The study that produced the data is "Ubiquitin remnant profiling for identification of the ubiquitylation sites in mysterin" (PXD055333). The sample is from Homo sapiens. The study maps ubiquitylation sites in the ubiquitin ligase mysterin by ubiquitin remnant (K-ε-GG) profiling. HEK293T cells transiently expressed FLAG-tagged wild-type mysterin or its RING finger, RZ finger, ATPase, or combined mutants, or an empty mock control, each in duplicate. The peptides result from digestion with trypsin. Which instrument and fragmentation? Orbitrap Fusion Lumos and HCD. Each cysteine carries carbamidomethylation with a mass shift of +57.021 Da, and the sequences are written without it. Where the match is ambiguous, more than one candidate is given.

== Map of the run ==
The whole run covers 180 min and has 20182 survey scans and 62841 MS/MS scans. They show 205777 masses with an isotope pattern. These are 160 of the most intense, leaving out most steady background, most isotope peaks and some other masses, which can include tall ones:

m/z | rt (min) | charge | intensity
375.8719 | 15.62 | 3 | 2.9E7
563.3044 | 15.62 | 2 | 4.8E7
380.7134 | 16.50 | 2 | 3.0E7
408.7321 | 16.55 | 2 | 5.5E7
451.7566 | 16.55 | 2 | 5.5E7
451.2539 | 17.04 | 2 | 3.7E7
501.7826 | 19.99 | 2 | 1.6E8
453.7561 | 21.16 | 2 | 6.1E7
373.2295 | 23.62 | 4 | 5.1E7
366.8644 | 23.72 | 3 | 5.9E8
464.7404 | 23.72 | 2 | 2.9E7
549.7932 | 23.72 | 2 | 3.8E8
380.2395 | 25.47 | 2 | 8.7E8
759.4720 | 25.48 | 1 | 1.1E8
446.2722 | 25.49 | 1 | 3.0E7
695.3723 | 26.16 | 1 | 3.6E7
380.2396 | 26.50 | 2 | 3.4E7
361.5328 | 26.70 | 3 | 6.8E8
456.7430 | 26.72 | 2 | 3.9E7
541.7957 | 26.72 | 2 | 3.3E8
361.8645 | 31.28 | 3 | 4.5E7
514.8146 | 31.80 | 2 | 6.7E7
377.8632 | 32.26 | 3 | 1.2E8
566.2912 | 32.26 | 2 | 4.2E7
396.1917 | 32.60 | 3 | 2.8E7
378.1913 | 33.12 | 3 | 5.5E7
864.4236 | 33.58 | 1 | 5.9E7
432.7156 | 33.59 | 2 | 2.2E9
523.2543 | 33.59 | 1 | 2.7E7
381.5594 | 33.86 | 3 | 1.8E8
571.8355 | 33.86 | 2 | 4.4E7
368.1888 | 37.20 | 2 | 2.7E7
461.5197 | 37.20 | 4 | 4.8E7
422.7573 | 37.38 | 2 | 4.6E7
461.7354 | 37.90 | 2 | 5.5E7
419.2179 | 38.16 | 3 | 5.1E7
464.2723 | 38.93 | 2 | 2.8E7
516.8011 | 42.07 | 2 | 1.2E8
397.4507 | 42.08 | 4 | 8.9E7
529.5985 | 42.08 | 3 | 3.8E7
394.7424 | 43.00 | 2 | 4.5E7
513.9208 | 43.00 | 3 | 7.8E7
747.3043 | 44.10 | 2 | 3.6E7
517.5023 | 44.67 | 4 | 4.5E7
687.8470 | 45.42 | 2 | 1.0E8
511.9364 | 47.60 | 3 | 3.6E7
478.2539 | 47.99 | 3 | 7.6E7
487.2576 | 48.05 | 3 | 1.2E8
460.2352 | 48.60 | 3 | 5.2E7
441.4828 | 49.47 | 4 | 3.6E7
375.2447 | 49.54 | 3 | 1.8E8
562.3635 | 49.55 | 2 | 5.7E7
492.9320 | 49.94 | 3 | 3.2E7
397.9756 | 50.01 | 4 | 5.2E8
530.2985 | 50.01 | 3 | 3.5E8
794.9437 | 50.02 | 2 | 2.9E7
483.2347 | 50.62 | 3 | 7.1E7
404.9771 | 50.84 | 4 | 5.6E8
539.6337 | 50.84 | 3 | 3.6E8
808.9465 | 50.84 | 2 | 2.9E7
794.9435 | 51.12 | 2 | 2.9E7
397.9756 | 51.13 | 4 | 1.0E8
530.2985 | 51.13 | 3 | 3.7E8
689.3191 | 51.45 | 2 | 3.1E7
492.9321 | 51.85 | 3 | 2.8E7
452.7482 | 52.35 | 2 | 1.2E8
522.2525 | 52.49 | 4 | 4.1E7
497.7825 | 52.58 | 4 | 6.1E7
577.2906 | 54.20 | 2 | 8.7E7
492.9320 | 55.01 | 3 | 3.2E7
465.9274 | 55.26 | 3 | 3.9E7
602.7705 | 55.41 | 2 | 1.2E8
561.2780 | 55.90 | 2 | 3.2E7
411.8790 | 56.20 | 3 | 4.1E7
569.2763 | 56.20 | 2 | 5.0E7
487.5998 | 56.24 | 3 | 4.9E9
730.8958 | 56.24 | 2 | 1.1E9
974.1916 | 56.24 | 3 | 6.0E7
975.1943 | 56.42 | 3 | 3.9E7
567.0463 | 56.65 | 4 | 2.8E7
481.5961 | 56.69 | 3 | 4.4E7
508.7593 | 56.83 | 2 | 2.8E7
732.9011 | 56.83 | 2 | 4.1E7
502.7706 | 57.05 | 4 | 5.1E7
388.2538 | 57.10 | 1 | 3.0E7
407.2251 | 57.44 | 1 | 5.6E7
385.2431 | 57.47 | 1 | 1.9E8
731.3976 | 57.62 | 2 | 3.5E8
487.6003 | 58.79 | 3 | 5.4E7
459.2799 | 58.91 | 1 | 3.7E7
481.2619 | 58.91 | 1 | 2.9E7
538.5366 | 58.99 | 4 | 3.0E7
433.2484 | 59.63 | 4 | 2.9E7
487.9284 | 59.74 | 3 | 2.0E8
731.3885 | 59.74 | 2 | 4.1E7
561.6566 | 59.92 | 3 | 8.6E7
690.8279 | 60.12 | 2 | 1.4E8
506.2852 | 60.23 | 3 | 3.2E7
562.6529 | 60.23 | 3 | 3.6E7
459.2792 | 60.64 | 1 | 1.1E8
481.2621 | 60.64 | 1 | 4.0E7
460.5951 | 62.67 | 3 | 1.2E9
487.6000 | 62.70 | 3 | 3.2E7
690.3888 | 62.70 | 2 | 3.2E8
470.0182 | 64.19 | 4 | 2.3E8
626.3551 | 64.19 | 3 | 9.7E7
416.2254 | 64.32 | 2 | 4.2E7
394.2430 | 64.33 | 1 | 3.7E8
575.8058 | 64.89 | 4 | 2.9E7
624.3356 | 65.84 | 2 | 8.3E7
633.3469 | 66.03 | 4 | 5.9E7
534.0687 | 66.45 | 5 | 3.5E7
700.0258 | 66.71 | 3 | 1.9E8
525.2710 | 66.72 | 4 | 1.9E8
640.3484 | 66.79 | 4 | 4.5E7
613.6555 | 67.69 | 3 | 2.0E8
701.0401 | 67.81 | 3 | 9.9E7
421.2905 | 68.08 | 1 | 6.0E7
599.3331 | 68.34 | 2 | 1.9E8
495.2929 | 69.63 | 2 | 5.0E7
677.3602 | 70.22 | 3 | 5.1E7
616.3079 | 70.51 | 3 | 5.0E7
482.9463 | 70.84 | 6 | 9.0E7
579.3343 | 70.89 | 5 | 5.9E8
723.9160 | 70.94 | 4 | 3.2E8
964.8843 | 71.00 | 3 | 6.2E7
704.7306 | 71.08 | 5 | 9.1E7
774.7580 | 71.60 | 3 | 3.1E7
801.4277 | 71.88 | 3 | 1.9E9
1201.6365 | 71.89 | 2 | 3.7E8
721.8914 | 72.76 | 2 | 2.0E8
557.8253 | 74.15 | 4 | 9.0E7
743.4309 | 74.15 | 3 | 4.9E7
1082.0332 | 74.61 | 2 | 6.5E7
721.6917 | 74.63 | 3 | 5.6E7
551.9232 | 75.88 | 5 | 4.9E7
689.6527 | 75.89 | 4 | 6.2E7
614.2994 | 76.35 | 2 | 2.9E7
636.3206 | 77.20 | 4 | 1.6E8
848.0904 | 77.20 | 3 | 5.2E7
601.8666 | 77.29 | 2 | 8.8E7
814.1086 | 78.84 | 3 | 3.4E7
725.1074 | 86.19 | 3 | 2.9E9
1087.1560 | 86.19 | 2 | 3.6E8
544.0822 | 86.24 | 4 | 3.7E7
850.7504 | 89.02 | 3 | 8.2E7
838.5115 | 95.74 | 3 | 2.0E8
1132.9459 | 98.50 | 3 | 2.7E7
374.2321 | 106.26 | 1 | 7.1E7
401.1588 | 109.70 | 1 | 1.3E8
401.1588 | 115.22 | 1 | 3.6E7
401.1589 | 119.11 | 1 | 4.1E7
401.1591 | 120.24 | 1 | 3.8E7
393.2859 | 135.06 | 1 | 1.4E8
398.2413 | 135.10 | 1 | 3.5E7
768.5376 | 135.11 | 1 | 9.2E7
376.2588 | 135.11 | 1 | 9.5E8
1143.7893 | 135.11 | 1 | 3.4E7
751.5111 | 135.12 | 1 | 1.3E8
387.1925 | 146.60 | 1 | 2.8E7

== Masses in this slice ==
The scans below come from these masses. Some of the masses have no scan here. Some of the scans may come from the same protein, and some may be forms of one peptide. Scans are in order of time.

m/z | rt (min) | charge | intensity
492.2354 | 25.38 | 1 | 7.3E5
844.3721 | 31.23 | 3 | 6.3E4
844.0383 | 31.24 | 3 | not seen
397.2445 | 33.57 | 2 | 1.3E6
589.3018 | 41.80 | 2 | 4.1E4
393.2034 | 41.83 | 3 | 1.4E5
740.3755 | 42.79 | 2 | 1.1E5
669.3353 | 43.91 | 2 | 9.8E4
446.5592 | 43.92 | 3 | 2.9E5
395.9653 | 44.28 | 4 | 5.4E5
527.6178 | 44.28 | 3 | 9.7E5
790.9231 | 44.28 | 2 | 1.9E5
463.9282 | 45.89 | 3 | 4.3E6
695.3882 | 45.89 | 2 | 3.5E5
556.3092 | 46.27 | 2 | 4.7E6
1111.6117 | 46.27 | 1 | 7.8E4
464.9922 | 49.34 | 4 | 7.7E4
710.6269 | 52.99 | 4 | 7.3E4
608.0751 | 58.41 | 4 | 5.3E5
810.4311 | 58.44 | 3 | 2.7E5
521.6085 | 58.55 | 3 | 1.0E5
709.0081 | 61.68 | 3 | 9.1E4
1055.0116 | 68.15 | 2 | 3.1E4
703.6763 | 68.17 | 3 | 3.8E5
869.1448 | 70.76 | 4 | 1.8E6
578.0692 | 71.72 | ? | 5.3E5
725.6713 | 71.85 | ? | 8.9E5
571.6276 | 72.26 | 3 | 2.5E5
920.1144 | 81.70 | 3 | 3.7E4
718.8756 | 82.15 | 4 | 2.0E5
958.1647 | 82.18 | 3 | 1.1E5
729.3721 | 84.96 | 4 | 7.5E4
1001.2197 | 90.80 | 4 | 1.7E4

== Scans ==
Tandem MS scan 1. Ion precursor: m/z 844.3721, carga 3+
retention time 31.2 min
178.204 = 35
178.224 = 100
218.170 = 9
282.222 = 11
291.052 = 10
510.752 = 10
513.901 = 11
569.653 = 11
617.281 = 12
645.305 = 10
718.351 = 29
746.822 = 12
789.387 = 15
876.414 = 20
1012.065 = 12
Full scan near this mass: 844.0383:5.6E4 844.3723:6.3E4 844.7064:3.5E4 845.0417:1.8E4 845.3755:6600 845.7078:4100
Assignments: y8 (718.351), y9 +A (789.387), y10 +S (876.414)
Likeliest peptide: NAK(gg)SSGNSSSSGSGSGSTSAGSSSPGAR via the M+1 peak, 60% / anything else, 40%

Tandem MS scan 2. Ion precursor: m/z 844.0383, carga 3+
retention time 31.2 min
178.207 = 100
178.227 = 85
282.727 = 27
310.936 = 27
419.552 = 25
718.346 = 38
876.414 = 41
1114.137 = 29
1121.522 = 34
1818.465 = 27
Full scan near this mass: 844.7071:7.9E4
Assignments: y8 (718.346), y10 +SA (876.414), y13 +GST (1121.522)
Likeliest peptide: NAK(gg)SSGNSSSSGSGSGSTSAGSSSPGAR, 60% / anything else, 40%

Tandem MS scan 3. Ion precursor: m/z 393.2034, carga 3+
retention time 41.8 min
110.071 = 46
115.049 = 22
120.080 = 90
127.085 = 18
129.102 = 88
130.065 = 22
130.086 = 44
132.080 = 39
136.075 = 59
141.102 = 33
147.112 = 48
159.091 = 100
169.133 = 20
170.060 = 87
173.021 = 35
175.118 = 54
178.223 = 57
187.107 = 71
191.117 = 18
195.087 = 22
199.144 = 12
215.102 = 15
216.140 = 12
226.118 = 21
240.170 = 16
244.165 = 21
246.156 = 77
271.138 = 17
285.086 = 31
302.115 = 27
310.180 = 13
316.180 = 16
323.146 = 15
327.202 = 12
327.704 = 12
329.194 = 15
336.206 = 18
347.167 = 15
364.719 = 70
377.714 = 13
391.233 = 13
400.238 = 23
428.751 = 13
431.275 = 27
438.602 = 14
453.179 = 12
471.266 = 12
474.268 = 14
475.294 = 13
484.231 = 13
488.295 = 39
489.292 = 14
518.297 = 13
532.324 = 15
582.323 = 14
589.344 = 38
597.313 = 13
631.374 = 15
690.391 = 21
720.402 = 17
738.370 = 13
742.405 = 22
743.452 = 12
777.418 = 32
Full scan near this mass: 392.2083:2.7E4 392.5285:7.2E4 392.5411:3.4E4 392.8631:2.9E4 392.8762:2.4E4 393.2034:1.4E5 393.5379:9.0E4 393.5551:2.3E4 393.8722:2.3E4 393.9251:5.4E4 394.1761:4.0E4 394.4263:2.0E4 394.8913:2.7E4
Assignments: y1 +R (175.118), y2 +A (246.156), y3 +K(gg) (488.295), y4 +T (589.344), y5 +T (690.391), y6 +S (777.418), b2 +WD (302.115), y3-NH3 (471.266), imm(W) (159.091)
Likeliest peptide: WDVSTTK(gg)AR, 99%
Another precursor seems to contribute: GHQFSCVCLHGDR, 4+, precursor 393.93. Ions: b2 (195.087), b3 (323.146), y3 (347.167), y4 (484.231), y5 (597.313)

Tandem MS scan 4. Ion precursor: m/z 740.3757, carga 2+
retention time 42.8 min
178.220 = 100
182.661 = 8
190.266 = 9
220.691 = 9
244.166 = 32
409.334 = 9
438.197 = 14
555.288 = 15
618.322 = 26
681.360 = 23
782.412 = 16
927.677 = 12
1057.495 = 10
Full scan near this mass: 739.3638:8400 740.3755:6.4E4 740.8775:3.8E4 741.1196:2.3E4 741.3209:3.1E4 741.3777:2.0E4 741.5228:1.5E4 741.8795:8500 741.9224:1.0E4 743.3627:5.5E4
Assignments: y2 +PK (244.166), y7 (681.360), y8 +T (782.412), y11++ +PNK(gg) (618.322), b4-H2O (438.197), int. TPNK(gg) (555.288)
Likeliest peptide: (ac)-TTPNK(gg)TPPGADPK, 90%

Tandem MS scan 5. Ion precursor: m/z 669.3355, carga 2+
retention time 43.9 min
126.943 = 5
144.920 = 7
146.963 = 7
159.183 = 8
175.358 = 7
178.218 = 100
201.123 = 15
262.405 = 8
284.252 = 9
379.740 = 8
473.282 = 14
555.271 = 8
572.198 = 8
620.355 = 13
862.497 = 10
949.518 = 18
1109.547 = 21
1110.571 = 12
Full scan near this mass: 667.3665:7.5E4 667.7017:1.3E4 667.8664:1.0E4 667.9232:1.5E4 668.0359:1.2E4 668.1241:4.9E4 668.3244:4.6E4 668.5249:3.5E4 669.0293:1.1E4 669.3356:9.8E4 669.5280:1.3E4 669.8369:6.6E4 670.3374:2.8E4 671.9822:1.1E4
Assignments: y4 (473.282), y5 +F (620.355), y6 +K(gg) (862.497), y7 +S (949.518), y8 +C (1109.547), y8++ (555.271), a2 (201.123)
Likeliest peptide: VECSK(gg)FGQIR, 99%

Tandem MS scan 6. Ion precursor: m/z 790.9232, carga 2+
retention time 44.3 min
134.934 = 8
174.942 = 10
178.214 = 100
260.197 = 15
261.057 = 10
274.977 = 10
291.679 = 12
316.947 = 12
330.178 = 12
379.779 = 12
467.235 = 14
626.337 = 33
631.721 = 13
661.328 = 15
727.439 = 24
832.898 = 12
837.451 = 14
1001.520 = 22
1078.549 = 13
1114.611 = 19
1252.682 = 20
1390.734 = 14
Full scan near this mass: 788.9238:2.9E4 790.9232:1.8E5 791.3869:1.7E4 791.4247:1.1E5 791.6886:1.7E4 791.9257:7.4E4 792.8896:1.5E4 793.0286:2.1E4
Assignments: y2 +LK (260.197), y8 (1001.520), y9 +L (1114.611), y10++ +H (626.337), b2 +SK(gg) (330.178), b3 +H (467.235), b8 (1078.549), b10++ +NE (661.328)
Likeliest peptide: SK(gg)HLQEQLNELK, 90%

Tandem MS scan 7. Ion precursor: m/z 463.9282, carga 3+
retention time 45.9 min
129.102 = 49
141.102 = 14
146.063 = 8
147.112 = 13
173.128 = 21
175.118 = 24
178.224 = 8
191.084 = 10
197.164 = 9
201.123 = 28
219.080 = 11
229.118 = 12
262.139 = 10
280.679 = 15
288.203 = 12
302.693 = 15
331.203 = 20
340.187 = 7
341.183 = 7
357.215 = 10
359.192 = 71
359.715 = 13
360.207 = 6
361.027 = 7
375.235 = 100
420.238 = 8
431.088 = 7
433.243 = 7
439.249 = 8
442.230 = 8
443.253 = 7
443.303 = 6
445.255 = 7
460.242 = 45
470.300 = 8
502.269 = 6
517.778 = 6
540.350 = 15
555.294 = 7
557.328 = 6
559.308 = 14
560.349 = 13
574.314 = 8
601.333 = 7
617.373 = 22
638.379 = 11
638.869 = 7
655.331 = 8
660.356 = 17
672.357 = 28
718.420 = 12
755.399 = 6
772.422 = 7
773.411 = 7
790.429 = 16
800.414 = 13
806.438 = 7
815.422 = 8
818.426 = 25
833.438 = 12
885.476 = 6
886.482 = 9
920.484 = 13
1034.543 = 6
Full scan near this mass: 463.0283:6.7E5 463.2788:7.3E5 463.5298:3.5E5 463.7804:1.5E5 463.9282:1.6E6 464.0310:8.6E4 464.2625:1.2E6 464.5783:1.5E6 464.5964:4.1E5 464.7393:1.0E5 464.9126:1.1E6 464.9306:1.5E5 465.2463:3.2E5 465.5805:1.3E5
Assignments: y1 +R (175.118), y2 +I (288.203), y3 +S (375.235), y4 +K(gg) (617.373), y5 +T (718.420), y5++ (359.715), y6 +D (833.438), y7 +S (920.484), b3 +KLD (357.215), b4 +L (470.300), b5 +S (557.328), b6 +D (672.357), b7 +T (773.411), b3-NH3 (340.187), b6-NH3 (655.331), b7-H2O (755.399)
Likeliest peptide: KLDLSDTK(gg)SIR, 99%

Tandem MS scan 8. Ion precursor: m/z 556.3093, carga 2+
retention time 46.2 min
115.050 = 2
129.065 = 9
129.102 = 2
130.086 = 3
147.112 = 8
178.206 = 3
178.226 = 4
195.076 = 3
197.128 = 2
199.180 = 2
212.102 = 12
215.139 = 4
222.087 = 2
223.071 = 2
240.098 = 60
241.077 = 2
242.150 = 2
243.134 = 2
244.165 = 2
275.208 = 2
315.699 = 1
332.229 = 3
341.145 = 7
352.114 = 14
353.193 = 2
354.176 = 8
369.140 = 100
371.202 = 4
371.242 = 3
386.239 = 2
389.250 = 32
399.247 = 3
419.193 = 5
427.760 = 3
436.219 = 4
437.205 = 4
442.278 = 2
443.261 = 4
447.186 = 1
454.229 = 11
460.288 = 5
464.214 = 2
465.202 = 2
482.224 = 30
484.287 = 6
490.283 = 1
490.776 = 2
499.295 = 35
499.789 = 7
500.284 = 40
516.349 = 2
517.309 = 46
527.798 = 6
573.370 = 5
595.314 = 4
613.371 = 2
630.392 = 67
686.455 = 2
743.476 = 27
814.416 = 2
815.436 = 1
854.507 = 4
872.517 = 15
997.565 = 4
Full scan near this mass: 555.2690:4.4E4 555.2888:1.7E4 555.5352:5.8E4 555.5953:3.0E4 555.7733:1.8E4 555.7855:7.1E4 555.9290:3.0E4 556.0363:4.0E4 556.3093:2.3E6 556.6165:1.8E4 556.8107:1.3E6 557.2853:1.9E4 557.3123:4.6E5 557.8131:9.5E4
Assignments: y1 +K (147.112), y2 +K(gg) (389.250), y3 +Q (517.309), y4 +I (630.392), y4++ (315.699), y5 +L (743.476), y6 +E (872.517), b2 +(pyro)-QQ (240.098), b3 +E (369.140), b4 +L (482.224), b5 +I (595.314), y1-H2O (129.102), y1-NH3 (130.086), y2-H2O (371.242), y3-H2O (499.295), y3-NH3 (500.284), y4-NH3 (613.371), y6-H2O (854.507), y6-H2O++ (427.760), b2-H2O (222.087), b2-NH3 (223.071), b3-NH3 (352.114), b4-H2O (464.214), b4-NH3 (465.202), a2 (212.102), a3 (341.145), a4 (454.229), int. EL-CO (215.139), int. IQ (242.150), int. EL (243.134), int. QK(gg) (371.202), int. IQK(gg) (484.287)
Likeliest peptide: (pyro)-QQELIQK(gg)K, 99%

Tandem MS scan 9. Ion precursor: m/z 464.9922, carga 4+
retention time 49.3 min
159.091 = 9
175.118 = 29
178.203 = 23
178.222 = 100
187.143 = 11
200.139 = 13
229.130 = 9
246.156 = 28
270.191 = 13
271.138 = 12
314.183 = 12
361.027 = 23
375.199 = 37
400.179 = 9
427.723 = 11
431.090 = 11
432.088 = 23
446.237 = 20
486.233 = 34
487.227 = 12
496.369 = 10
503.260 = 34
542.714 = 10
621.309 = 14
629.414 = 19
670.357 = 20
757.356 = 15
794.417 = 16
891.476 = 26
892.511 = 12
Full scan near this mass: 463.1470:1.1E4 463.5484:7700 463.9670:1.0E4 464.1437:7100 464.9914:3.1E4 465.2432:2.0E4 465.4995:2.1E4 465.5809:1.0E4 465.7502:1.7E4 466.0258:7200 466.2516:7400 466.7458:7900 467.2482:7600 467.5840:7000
Assignments: y1 +R (175.118), y2 +A (246.156), y3 +E (375.199), y4 +Q (503.260), b2 +AK(gg) (314.183), b6 (757.356), b10++ (621.309), y2-NH3 (229.130), y4-NH3 (486.233)
Likeliest peptide: AK(gg)EADQLKQDLQEAR, 80% / AKEADQLK(gg)QDLQEAR, 20%
The peaks do not settle the modification site.

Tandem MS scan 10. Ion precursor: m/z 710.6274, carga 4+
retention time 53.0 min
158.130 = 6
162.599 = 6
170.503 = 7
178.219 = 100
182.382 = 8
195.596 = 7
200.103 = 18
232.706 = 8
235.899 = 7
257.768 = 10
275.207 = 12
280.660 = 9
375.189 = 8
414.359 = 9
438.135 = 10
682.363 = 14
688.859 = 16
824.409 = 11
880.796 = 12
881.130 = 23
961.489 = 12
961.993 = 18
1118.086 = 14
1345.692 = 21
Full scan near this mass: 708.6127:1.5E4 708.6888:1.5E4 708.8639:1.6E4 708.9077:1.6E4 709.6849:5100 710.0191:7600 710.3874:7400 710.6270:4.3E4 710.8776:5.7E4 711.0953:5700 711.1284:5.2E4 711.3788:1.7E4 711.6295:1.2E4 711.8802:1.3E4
Assignments: y2 +KK (275.207), y13 (1345.692), y18++ (961.489), y21++ +SLI (1118.086), y23+++ +YK(gg) (880.796), b2 +AQ (200.103), y23+++ isotope (881.130), y18++ isotope (961.993)
Likeliest peptide: AQYK(gg)SLIGVEYKPVSATGAEDKDKK, 60% / anything else, 40%

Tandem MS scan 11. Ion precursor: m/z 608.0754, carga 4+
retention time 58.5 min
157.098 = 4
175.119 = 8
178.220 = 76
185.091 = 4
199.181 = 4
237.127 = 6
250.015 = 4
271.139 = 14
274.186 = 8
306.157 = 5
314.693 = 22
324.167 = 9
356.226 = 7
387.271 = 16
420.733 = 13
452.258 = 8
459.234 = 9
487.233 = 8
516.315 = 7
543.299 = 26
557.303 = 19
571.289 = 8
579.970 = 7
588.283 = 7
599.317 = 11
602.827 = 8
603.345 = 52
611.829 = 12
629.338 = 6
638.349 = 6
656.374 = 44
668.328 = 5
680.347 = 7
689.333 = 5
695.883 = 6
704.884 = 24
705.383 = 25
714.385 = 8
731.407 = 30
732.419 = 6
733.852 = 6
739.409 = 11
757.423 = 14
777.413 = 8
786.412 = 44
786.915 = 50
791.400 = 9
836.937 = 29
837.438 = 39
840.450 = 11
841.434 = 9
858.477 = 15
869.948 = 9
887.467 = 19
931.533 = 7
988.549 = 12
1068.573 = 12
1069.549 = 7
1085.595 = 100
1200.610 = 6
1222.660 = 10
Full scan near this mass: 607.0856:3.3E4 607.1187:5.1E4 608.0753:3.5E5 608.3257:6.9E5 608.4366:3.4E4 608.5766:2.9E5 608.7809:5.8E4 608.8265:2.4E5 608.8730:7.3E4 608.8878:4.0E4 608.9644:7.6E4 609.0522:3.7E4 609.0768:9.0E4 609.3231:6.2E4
Assignments: y1 +R (175.119), y2 +V (274.186), y3 +L (387.271), y4 +E (516.315), y5 +S (603.345), y6 +Q (731.407), y8 +TV (931.533), y9 +G (988.549), y10 +P (1085.595), y10++ (543.299), y11 +H (1222.660), y11++ (611.829), y13++ +SV (704.884), y14++ +Y (786.412), y15++ +T (836.937), y16++ +T (887.467), b2 +LK(gg) (356.226), b5 +GSG (557.303), b6 +V (656.374), b7 +T (757.423), b8 +T (858.477), y6-NH3 (714.385), y10-NH3 (1068.573), y11-H2O++ (602.827), y13-H2O++ (695.883), y14-H2O++ (777.413), b7-H2O (739.409), b8-H2O (840.450), b8-NH3 (841.434), b8-H2O++ (420.733), b15-H2O++ (791.400), b20-H2O++ (1069.549), int. GV (157.098), int. SVH-H2O (306.157), int. SVH (324.167), int. YSVH (487.233), y13++ isotope (705.383), y14++ isotope (786.915), y15++ isotope (837.438)
Likeliest peptide: LK(gg)GSGVTTYSVHPGTVQSELVR, 99%

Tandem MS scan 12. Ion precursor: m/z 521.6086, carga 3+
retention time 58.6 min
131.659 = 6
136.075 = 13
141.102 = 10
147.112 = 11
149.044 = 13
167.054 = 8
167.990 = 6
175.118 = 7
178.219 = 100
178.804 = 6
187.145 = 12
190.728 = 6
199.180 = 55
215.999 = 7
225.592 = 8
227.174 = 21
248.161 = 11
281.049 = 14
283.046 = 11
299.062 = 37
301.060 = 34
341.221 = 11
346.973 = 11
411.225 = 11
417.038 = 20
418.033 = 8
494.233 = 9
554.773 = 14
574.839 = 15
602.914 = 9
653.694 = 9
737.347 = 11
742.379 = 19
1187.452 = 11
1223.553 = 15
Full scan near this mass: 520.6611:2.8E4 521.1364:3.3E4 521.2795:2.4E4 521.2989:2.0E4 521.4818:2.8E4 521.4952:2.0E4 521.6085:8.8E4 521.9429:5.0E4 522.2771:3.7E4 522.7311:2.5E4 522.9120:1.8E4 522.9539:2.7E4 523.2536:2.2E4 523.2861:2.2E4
Assignments: y1 +K (147.112), y2 +T (248.161), y3 +Y (411.225), y5 +YY (737.347), y7++ +K(gg)E (554.773), y8 +D (1223.553), b2 +II (227.174), a2 (199.180), imm(Y) (136.075)
Likeliest peptide: IIIDK(gg)EYYYTK, 99%

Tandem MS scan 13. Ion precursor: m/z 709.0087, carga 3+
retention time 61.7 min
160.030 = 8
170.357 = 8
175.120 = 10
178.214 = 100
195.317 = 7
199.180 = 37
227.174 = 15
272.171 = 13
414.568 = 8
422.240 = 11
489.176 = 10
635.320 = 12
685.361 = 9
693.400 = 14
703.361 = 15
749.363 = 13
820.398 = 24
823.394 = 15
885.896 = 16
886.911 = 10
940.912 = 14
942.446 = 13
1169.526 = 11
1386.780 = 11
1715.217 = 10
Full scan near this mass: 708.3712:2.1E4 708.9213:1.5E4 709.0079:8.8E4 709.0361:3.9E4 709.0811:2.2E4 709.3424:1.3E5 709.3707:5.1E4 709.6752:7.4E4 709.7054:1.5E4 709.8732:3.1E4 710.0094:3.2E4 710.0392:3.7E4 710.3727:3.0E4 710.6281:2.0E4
Assignments: y1 +R (175.120), y5 (635.320), y6 +N (749.363), y7 +A (820.398), y14++ (885.896), b2 +LL (227.174), y6-CH4SO (685.361), y15-H2O++ (940.912), a2 (199.180)
Likeliest peptide: LLQM(ox)K(gg)EEATMANEALM(ox)R, 50% / LLQMK(gg)EEATM(ox)ANEALM(ox)R, 40%
The peaks do not settle the modification site.

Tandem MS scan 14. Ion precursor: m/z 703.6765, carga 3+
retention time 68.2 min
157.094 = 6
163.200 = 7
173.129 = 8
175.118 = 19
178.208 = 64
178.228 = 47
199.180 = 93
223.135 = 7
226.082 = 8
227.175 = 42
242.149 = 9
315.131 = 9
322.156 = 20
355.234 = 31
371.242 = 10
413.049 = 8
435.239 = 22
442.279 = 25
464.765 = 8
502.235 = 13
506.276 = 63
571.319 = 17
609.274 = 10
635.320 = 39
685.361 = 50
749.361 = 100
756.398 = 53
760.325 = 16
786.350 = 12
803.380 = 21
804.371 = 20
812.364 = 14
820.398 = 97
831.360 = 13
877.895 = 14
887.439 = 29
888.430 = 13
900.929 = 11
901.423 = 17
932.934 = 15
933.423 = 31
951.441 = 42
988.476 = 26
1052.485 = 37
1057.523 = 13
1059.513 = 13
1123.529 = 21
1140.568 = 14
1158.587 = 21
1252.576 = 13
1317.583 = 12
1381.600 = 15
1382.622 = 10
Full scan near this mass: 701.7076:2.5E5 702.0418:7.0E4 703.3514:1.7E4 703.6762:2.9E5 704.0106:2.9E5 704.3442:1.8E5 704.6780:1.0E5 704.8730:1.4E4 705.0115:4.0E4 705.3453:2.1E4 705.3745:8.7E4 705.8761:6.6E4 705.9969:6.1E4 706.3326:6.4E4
Assignments: y1 +R (175.118), y2 +M(ox) (322.156), y3 +L (435.239), y4 +A (506.276), y5 +E (635.320), y6 +N (749.361), y7 +A (820.398), y8 +M (951.441), y9 +T (1052.485), y10 +A (1123.529), y11 +E (1252.576), y12 +E (1381.600), y13++ +K(gg) (812.364), y14++ +M (877.895), b2 +LL (227.175), b3 +Q (355.234), b8 (1057.523), b9 +T (1158.587), y3-CH4SO (371.242), y4-CH4SO (442.279), y5-CH4SO (571.319), y6-CH4SO (685.361), y7-CH4SO (756.398), y7-NH3 (803.380), y8-CH4SO (887.439), y8-H2O (933.423), y15-H2O++ (932.934), b9-H2O (1140.568), a2 (199.180), int. LQ (242.149), int. ANE (315.131)
Likeliest peptide: LLQMK(gg)EEATMANEALM(ox)R, 99%

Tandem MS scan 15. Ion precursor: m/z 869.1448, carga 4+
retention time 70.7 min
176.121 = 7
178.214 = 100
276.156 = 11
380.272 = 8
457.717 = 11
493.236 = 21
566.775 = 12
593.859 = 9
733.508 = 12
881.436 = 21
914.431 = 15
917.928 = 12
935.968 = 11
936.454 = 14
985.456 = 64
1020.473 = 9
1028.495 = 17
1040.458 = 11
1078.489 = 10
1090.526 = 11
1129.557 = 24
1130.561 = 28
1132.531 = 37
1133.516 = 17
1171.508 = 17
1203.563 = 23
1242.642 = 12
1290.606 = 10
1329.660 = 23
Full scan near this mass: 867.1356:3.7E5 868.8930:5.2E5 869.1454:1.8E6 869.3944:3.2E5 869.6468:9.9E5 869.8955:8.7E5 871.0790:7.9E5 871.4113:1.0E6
Assignments: none made
Likeliest peptide: unknown

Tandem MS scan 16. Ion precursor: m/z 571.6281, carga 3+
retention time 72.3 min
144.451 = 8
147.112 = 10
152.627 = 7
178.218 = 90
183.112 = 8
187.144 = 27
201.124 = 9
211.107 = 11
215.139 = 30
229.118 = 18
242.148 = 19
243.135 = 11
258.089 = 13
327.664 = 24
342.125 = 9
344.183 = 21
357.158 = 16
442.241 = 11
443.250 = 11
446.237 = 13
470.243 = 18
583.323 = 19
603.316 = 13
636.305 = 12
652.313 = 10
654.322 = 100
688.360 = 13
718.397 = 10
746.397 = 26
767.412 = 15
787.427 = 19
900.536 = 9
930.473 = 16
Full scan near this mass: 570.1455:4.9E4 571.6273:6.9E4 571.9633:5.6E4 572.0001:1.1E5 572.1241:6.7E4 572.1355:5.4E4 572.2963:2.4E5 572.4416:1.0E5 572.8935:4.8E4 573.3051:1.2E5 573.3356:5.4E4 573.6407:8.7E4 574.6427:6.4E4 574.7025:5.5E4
Assignments: y1 +K (147.112), y4 +GHT (442.241), y6 +PD (654.322), y6++ (327.664), y7 +I (767.412), y8 +Y (930.473), y6-H2O (636.305), b6-H2O (652.313), int. PCV (357.158), int. PCVL (470.243)
Likeliest peptide: EAPCVLIYIPDGHTK, 90%

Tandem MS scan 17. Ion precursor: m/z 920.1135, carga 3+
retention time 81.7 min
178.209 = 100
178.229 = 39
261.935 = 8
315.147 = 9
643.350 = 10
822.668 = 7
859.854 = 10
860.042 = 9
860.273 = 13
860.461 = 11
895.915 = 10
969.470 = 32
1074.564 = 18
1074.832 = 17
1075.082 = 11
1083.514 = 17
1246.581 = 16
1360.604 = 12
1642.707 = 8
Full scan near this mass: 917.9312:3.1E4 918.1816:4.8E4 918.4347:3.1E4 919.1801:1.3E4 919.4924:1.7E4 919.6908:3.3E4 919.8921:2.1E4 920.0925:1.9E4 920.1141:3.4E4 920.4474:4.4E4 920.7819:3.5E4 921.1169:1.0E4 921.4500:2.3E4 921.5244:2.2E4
Assignments: y4 (643.350), y7 +PDN (969.470), y8 +N (1083.514), y9 +Y (1246.581), y10 +N (1360.604), b2 +WQ (315.147)
Likeliest peptide: WQDLEVGQVVMLNYNPDNPK(gg)ER, 90%

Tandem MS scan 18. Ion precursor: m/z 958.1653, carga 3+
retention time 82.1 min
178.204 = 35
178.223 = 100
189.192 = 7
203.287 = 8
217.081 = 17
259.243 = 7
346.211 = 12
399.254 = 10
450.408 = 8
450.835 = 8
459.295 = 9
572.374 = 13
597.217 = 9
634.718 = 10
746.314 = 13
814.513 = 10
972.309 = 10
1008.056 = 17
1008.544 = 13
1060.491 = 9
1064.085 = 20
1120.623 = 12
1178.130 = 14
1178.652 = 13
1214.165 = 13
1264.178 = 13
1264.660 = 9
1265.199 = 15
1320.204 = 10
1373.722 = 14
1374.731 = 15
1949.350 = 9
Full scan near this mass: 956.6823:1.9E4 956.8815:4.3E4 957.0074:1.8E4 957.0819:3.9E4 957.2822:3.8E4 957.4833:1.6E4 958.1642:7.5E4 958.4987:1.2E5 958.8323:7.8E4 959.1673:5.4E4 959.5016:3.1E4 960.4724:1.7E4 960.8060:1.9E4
Assignments: y3 +AQK (346.211), y4 +L (459.295), y5 +L (572.374), y6 +K(gg) (814.513), y11 (1373.722), y18++ (1064.085), y19++ +L (1120.623), y20++ +D (1178.130), y22++ +TA (1264.178), b2 +SE (217.081), b7 (746.314), y23-NH3++ (1320.204), y11 isotope (1374.731)
Likeliest peptide: SEETADLLAEKAQITEEEAK(gg)LLAQK, 90%

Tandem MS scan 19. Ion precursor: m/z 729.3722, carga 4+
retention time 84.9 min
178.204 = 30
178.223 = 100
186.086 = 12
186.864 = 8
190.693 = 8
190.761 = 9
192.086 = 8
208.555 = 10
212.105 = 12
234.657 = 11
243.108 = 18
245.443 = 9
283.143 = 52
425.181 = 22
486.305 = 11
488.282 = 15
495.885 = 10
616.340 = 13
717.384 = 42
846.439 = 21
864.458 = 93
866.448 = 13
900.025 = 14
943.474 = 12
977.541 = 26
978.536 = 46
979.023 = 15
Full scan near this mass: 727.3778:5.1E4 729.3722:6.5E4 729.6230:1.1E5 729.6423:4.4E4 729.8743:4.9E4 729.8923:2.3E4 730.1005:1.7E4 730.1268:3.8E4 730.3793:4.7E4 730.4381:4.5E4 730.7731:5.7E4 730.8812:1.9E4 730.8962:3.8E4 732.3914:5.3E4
Assignments: y4 (488.282), y5 +Q (616.340), y6 +T (717.384), y7 +F (864.458), y8 +L (977.541), b3 +FYN (425.181), y7-H2O (846.439), a2 (283.143), int. NA (186.086), int. NAG (243.108)
Likeliest peptide: FYNAGLAYCHSK(gg)LANILFTQELAR, 90%

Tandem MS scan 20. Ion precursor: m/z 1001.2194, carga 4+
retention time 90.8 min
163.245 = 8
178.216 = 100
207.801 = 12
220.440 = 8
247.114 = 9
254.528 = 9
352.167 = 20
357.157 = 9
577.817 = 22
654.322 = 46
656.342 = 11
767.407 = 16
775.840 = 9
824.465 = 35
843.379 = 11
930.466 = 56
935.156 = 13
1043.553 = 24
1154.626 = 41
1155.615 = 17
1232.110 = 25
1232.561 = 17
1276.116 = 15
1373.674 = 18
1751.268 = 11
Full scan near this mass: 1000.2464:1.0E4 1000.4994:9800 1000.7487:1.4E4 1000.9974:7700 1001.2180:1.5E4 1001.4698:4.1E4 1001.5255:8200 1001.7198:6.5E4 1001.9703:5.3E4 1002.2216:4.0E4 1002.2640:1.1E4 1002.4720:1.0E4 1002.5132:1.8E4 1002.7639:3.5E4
Against scan 16, the neutral mass is about 2288.99 Da heavier. The peaks in common include scan 16's y6, y7 and y8.
Assignments: y6 (654.322), y7 +I (767.407), y8 +Y (930.466), y9 +I (1043.553), b3 +GFF (352.167), int. PCV (357.157)
Likeliest peptide: GFFICDQPYEPVSPYSCK(gg)EAPCVLIYIPDGHTK, 60% / anything else, 40%

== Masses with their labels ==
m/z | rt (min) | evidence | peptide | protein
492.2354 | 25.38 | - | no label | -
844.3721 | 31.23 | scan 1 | NAK(gg)SSGNSSSSGSGSGSTSAGSSSPGAR via the M+1 peak (uncertain) | ASPH, if the peptide is right
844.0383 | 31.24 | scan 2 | NAK(gg)SSGNSSSSGSGSGSTSAGSSSPGAR (uncertain) | ASPH, if the peptide is right
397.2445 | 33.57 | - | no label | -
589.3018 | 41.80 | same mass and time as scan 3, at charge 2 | WDVSTTK(gg)AR | EPRS1
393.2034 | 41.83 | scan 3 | WDVSTTK(gg)AR | EPRS1
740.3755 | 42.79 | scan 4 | (ac)-TTPNK(gg)TPPGADPK | ANAPC10
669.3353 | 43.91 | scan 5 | VECSK(gg)FGQIR | HTATSF1
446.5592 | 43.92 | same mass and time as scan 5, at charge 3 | VECSK(gg)FGQIR | HTATSF1
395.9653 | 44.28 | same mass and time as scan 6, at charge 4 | SK(gg)HLQEQLNELK | NF2
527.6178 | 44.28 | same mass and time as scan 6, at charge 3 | SK(gg)HLQEQLNELK | NF2
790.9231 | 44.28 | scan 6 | SK(gg)HLQEQLNELK | NF2
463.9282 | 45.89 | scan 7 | KLDLSDTK(gg)SIR | RDH11 (or a close relative)
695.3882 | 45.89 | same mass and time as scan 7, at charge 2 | KLDLSDTK(gg)SIR | RDH11 (or a close relative)
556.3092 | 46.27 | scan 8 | (pyro)-QQELIQK(gg)K | RECQL
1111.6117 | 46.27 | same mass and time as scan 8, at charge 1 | (pyro)-QQELIQK(gg)K | RECQL
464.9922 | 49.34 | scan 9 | AK(gg)EADQLKQDLQEAR (site uncertain) | NF2
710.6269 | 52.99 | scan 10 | AQYK(gg)SLIGVEYKPVSATGAEDKDKK (uncertain) | EPRS1, if the peptide is right
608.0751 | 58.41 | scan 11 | LK(gg)GSGVTTYSVHPGTVQSELVR | RDH11
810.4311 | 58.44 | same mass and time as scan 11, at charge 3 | LK(gg)GSGVTTYSVHPGTVQSELVR | RDH11
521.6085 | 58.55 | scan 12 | IIIDK(gg)EYYYTK | COPS6
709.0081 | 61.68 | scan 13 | LLQM(ox)K(gg)EEATMANEALM(ox)R (site uncertain) | NF2
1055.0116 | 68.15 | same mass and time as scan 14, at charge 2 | LLQMK(gg)EEATMANEALM(ox)R | NF2
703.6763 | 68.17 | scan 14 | LLQMK(gg)EEATMANEALM(ox)R | NF2
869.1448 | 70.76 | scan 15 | no label | -
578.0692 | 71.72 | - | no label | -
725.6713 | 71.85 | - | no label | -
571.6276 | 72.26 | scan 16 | EAPCVLIYIPDGHTK | EPRS1
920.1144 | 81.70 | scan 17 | WQDLEVGQVVMLNYNPDNPK(gg)ER | UHRF1
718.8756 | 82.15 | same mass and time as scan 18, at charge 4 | SEETADLLAEKAQITEEEAK(gg)LLAQK | NF2
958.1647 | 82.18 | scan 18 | SEETADLLAEKAQITEEEAK(gg)LLAQK | NF2
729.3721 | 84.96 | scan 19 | FYNAGLAYCHSK(gg)LANILFTQELAR | RDH11
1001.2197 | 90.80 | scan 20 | GFFICDQPYEPVSPYSCK(gg)EAPCVLIYIPDGHTK (uncertain) | EPRS1, if the peptide is right

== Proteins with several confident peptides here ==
- Scans 3 and 16: 2 peptides of Bifunctional glutamate/proline--tRNA ligase (EPRS1, P07814). These scans cover residues 167-175 and 694-708 of its 1512 residues. Scans 10 and 20 may belong here too.
- Scans 6, 9, 13, 14 and 18: 4 peptides of Merlin (NF2, P35240). These scans cover residues 360-401, 448-462 and 532-543 of its 595 residues.
- Scans 7, 11 and 19: 3 peptides of Retinol dehydrogenase 11 (RDH11, Q8TC12). These scans cover residues 98-108, 195-218 and 220-241 of its 318 residues. 1 of the peptides could also come from a close relative.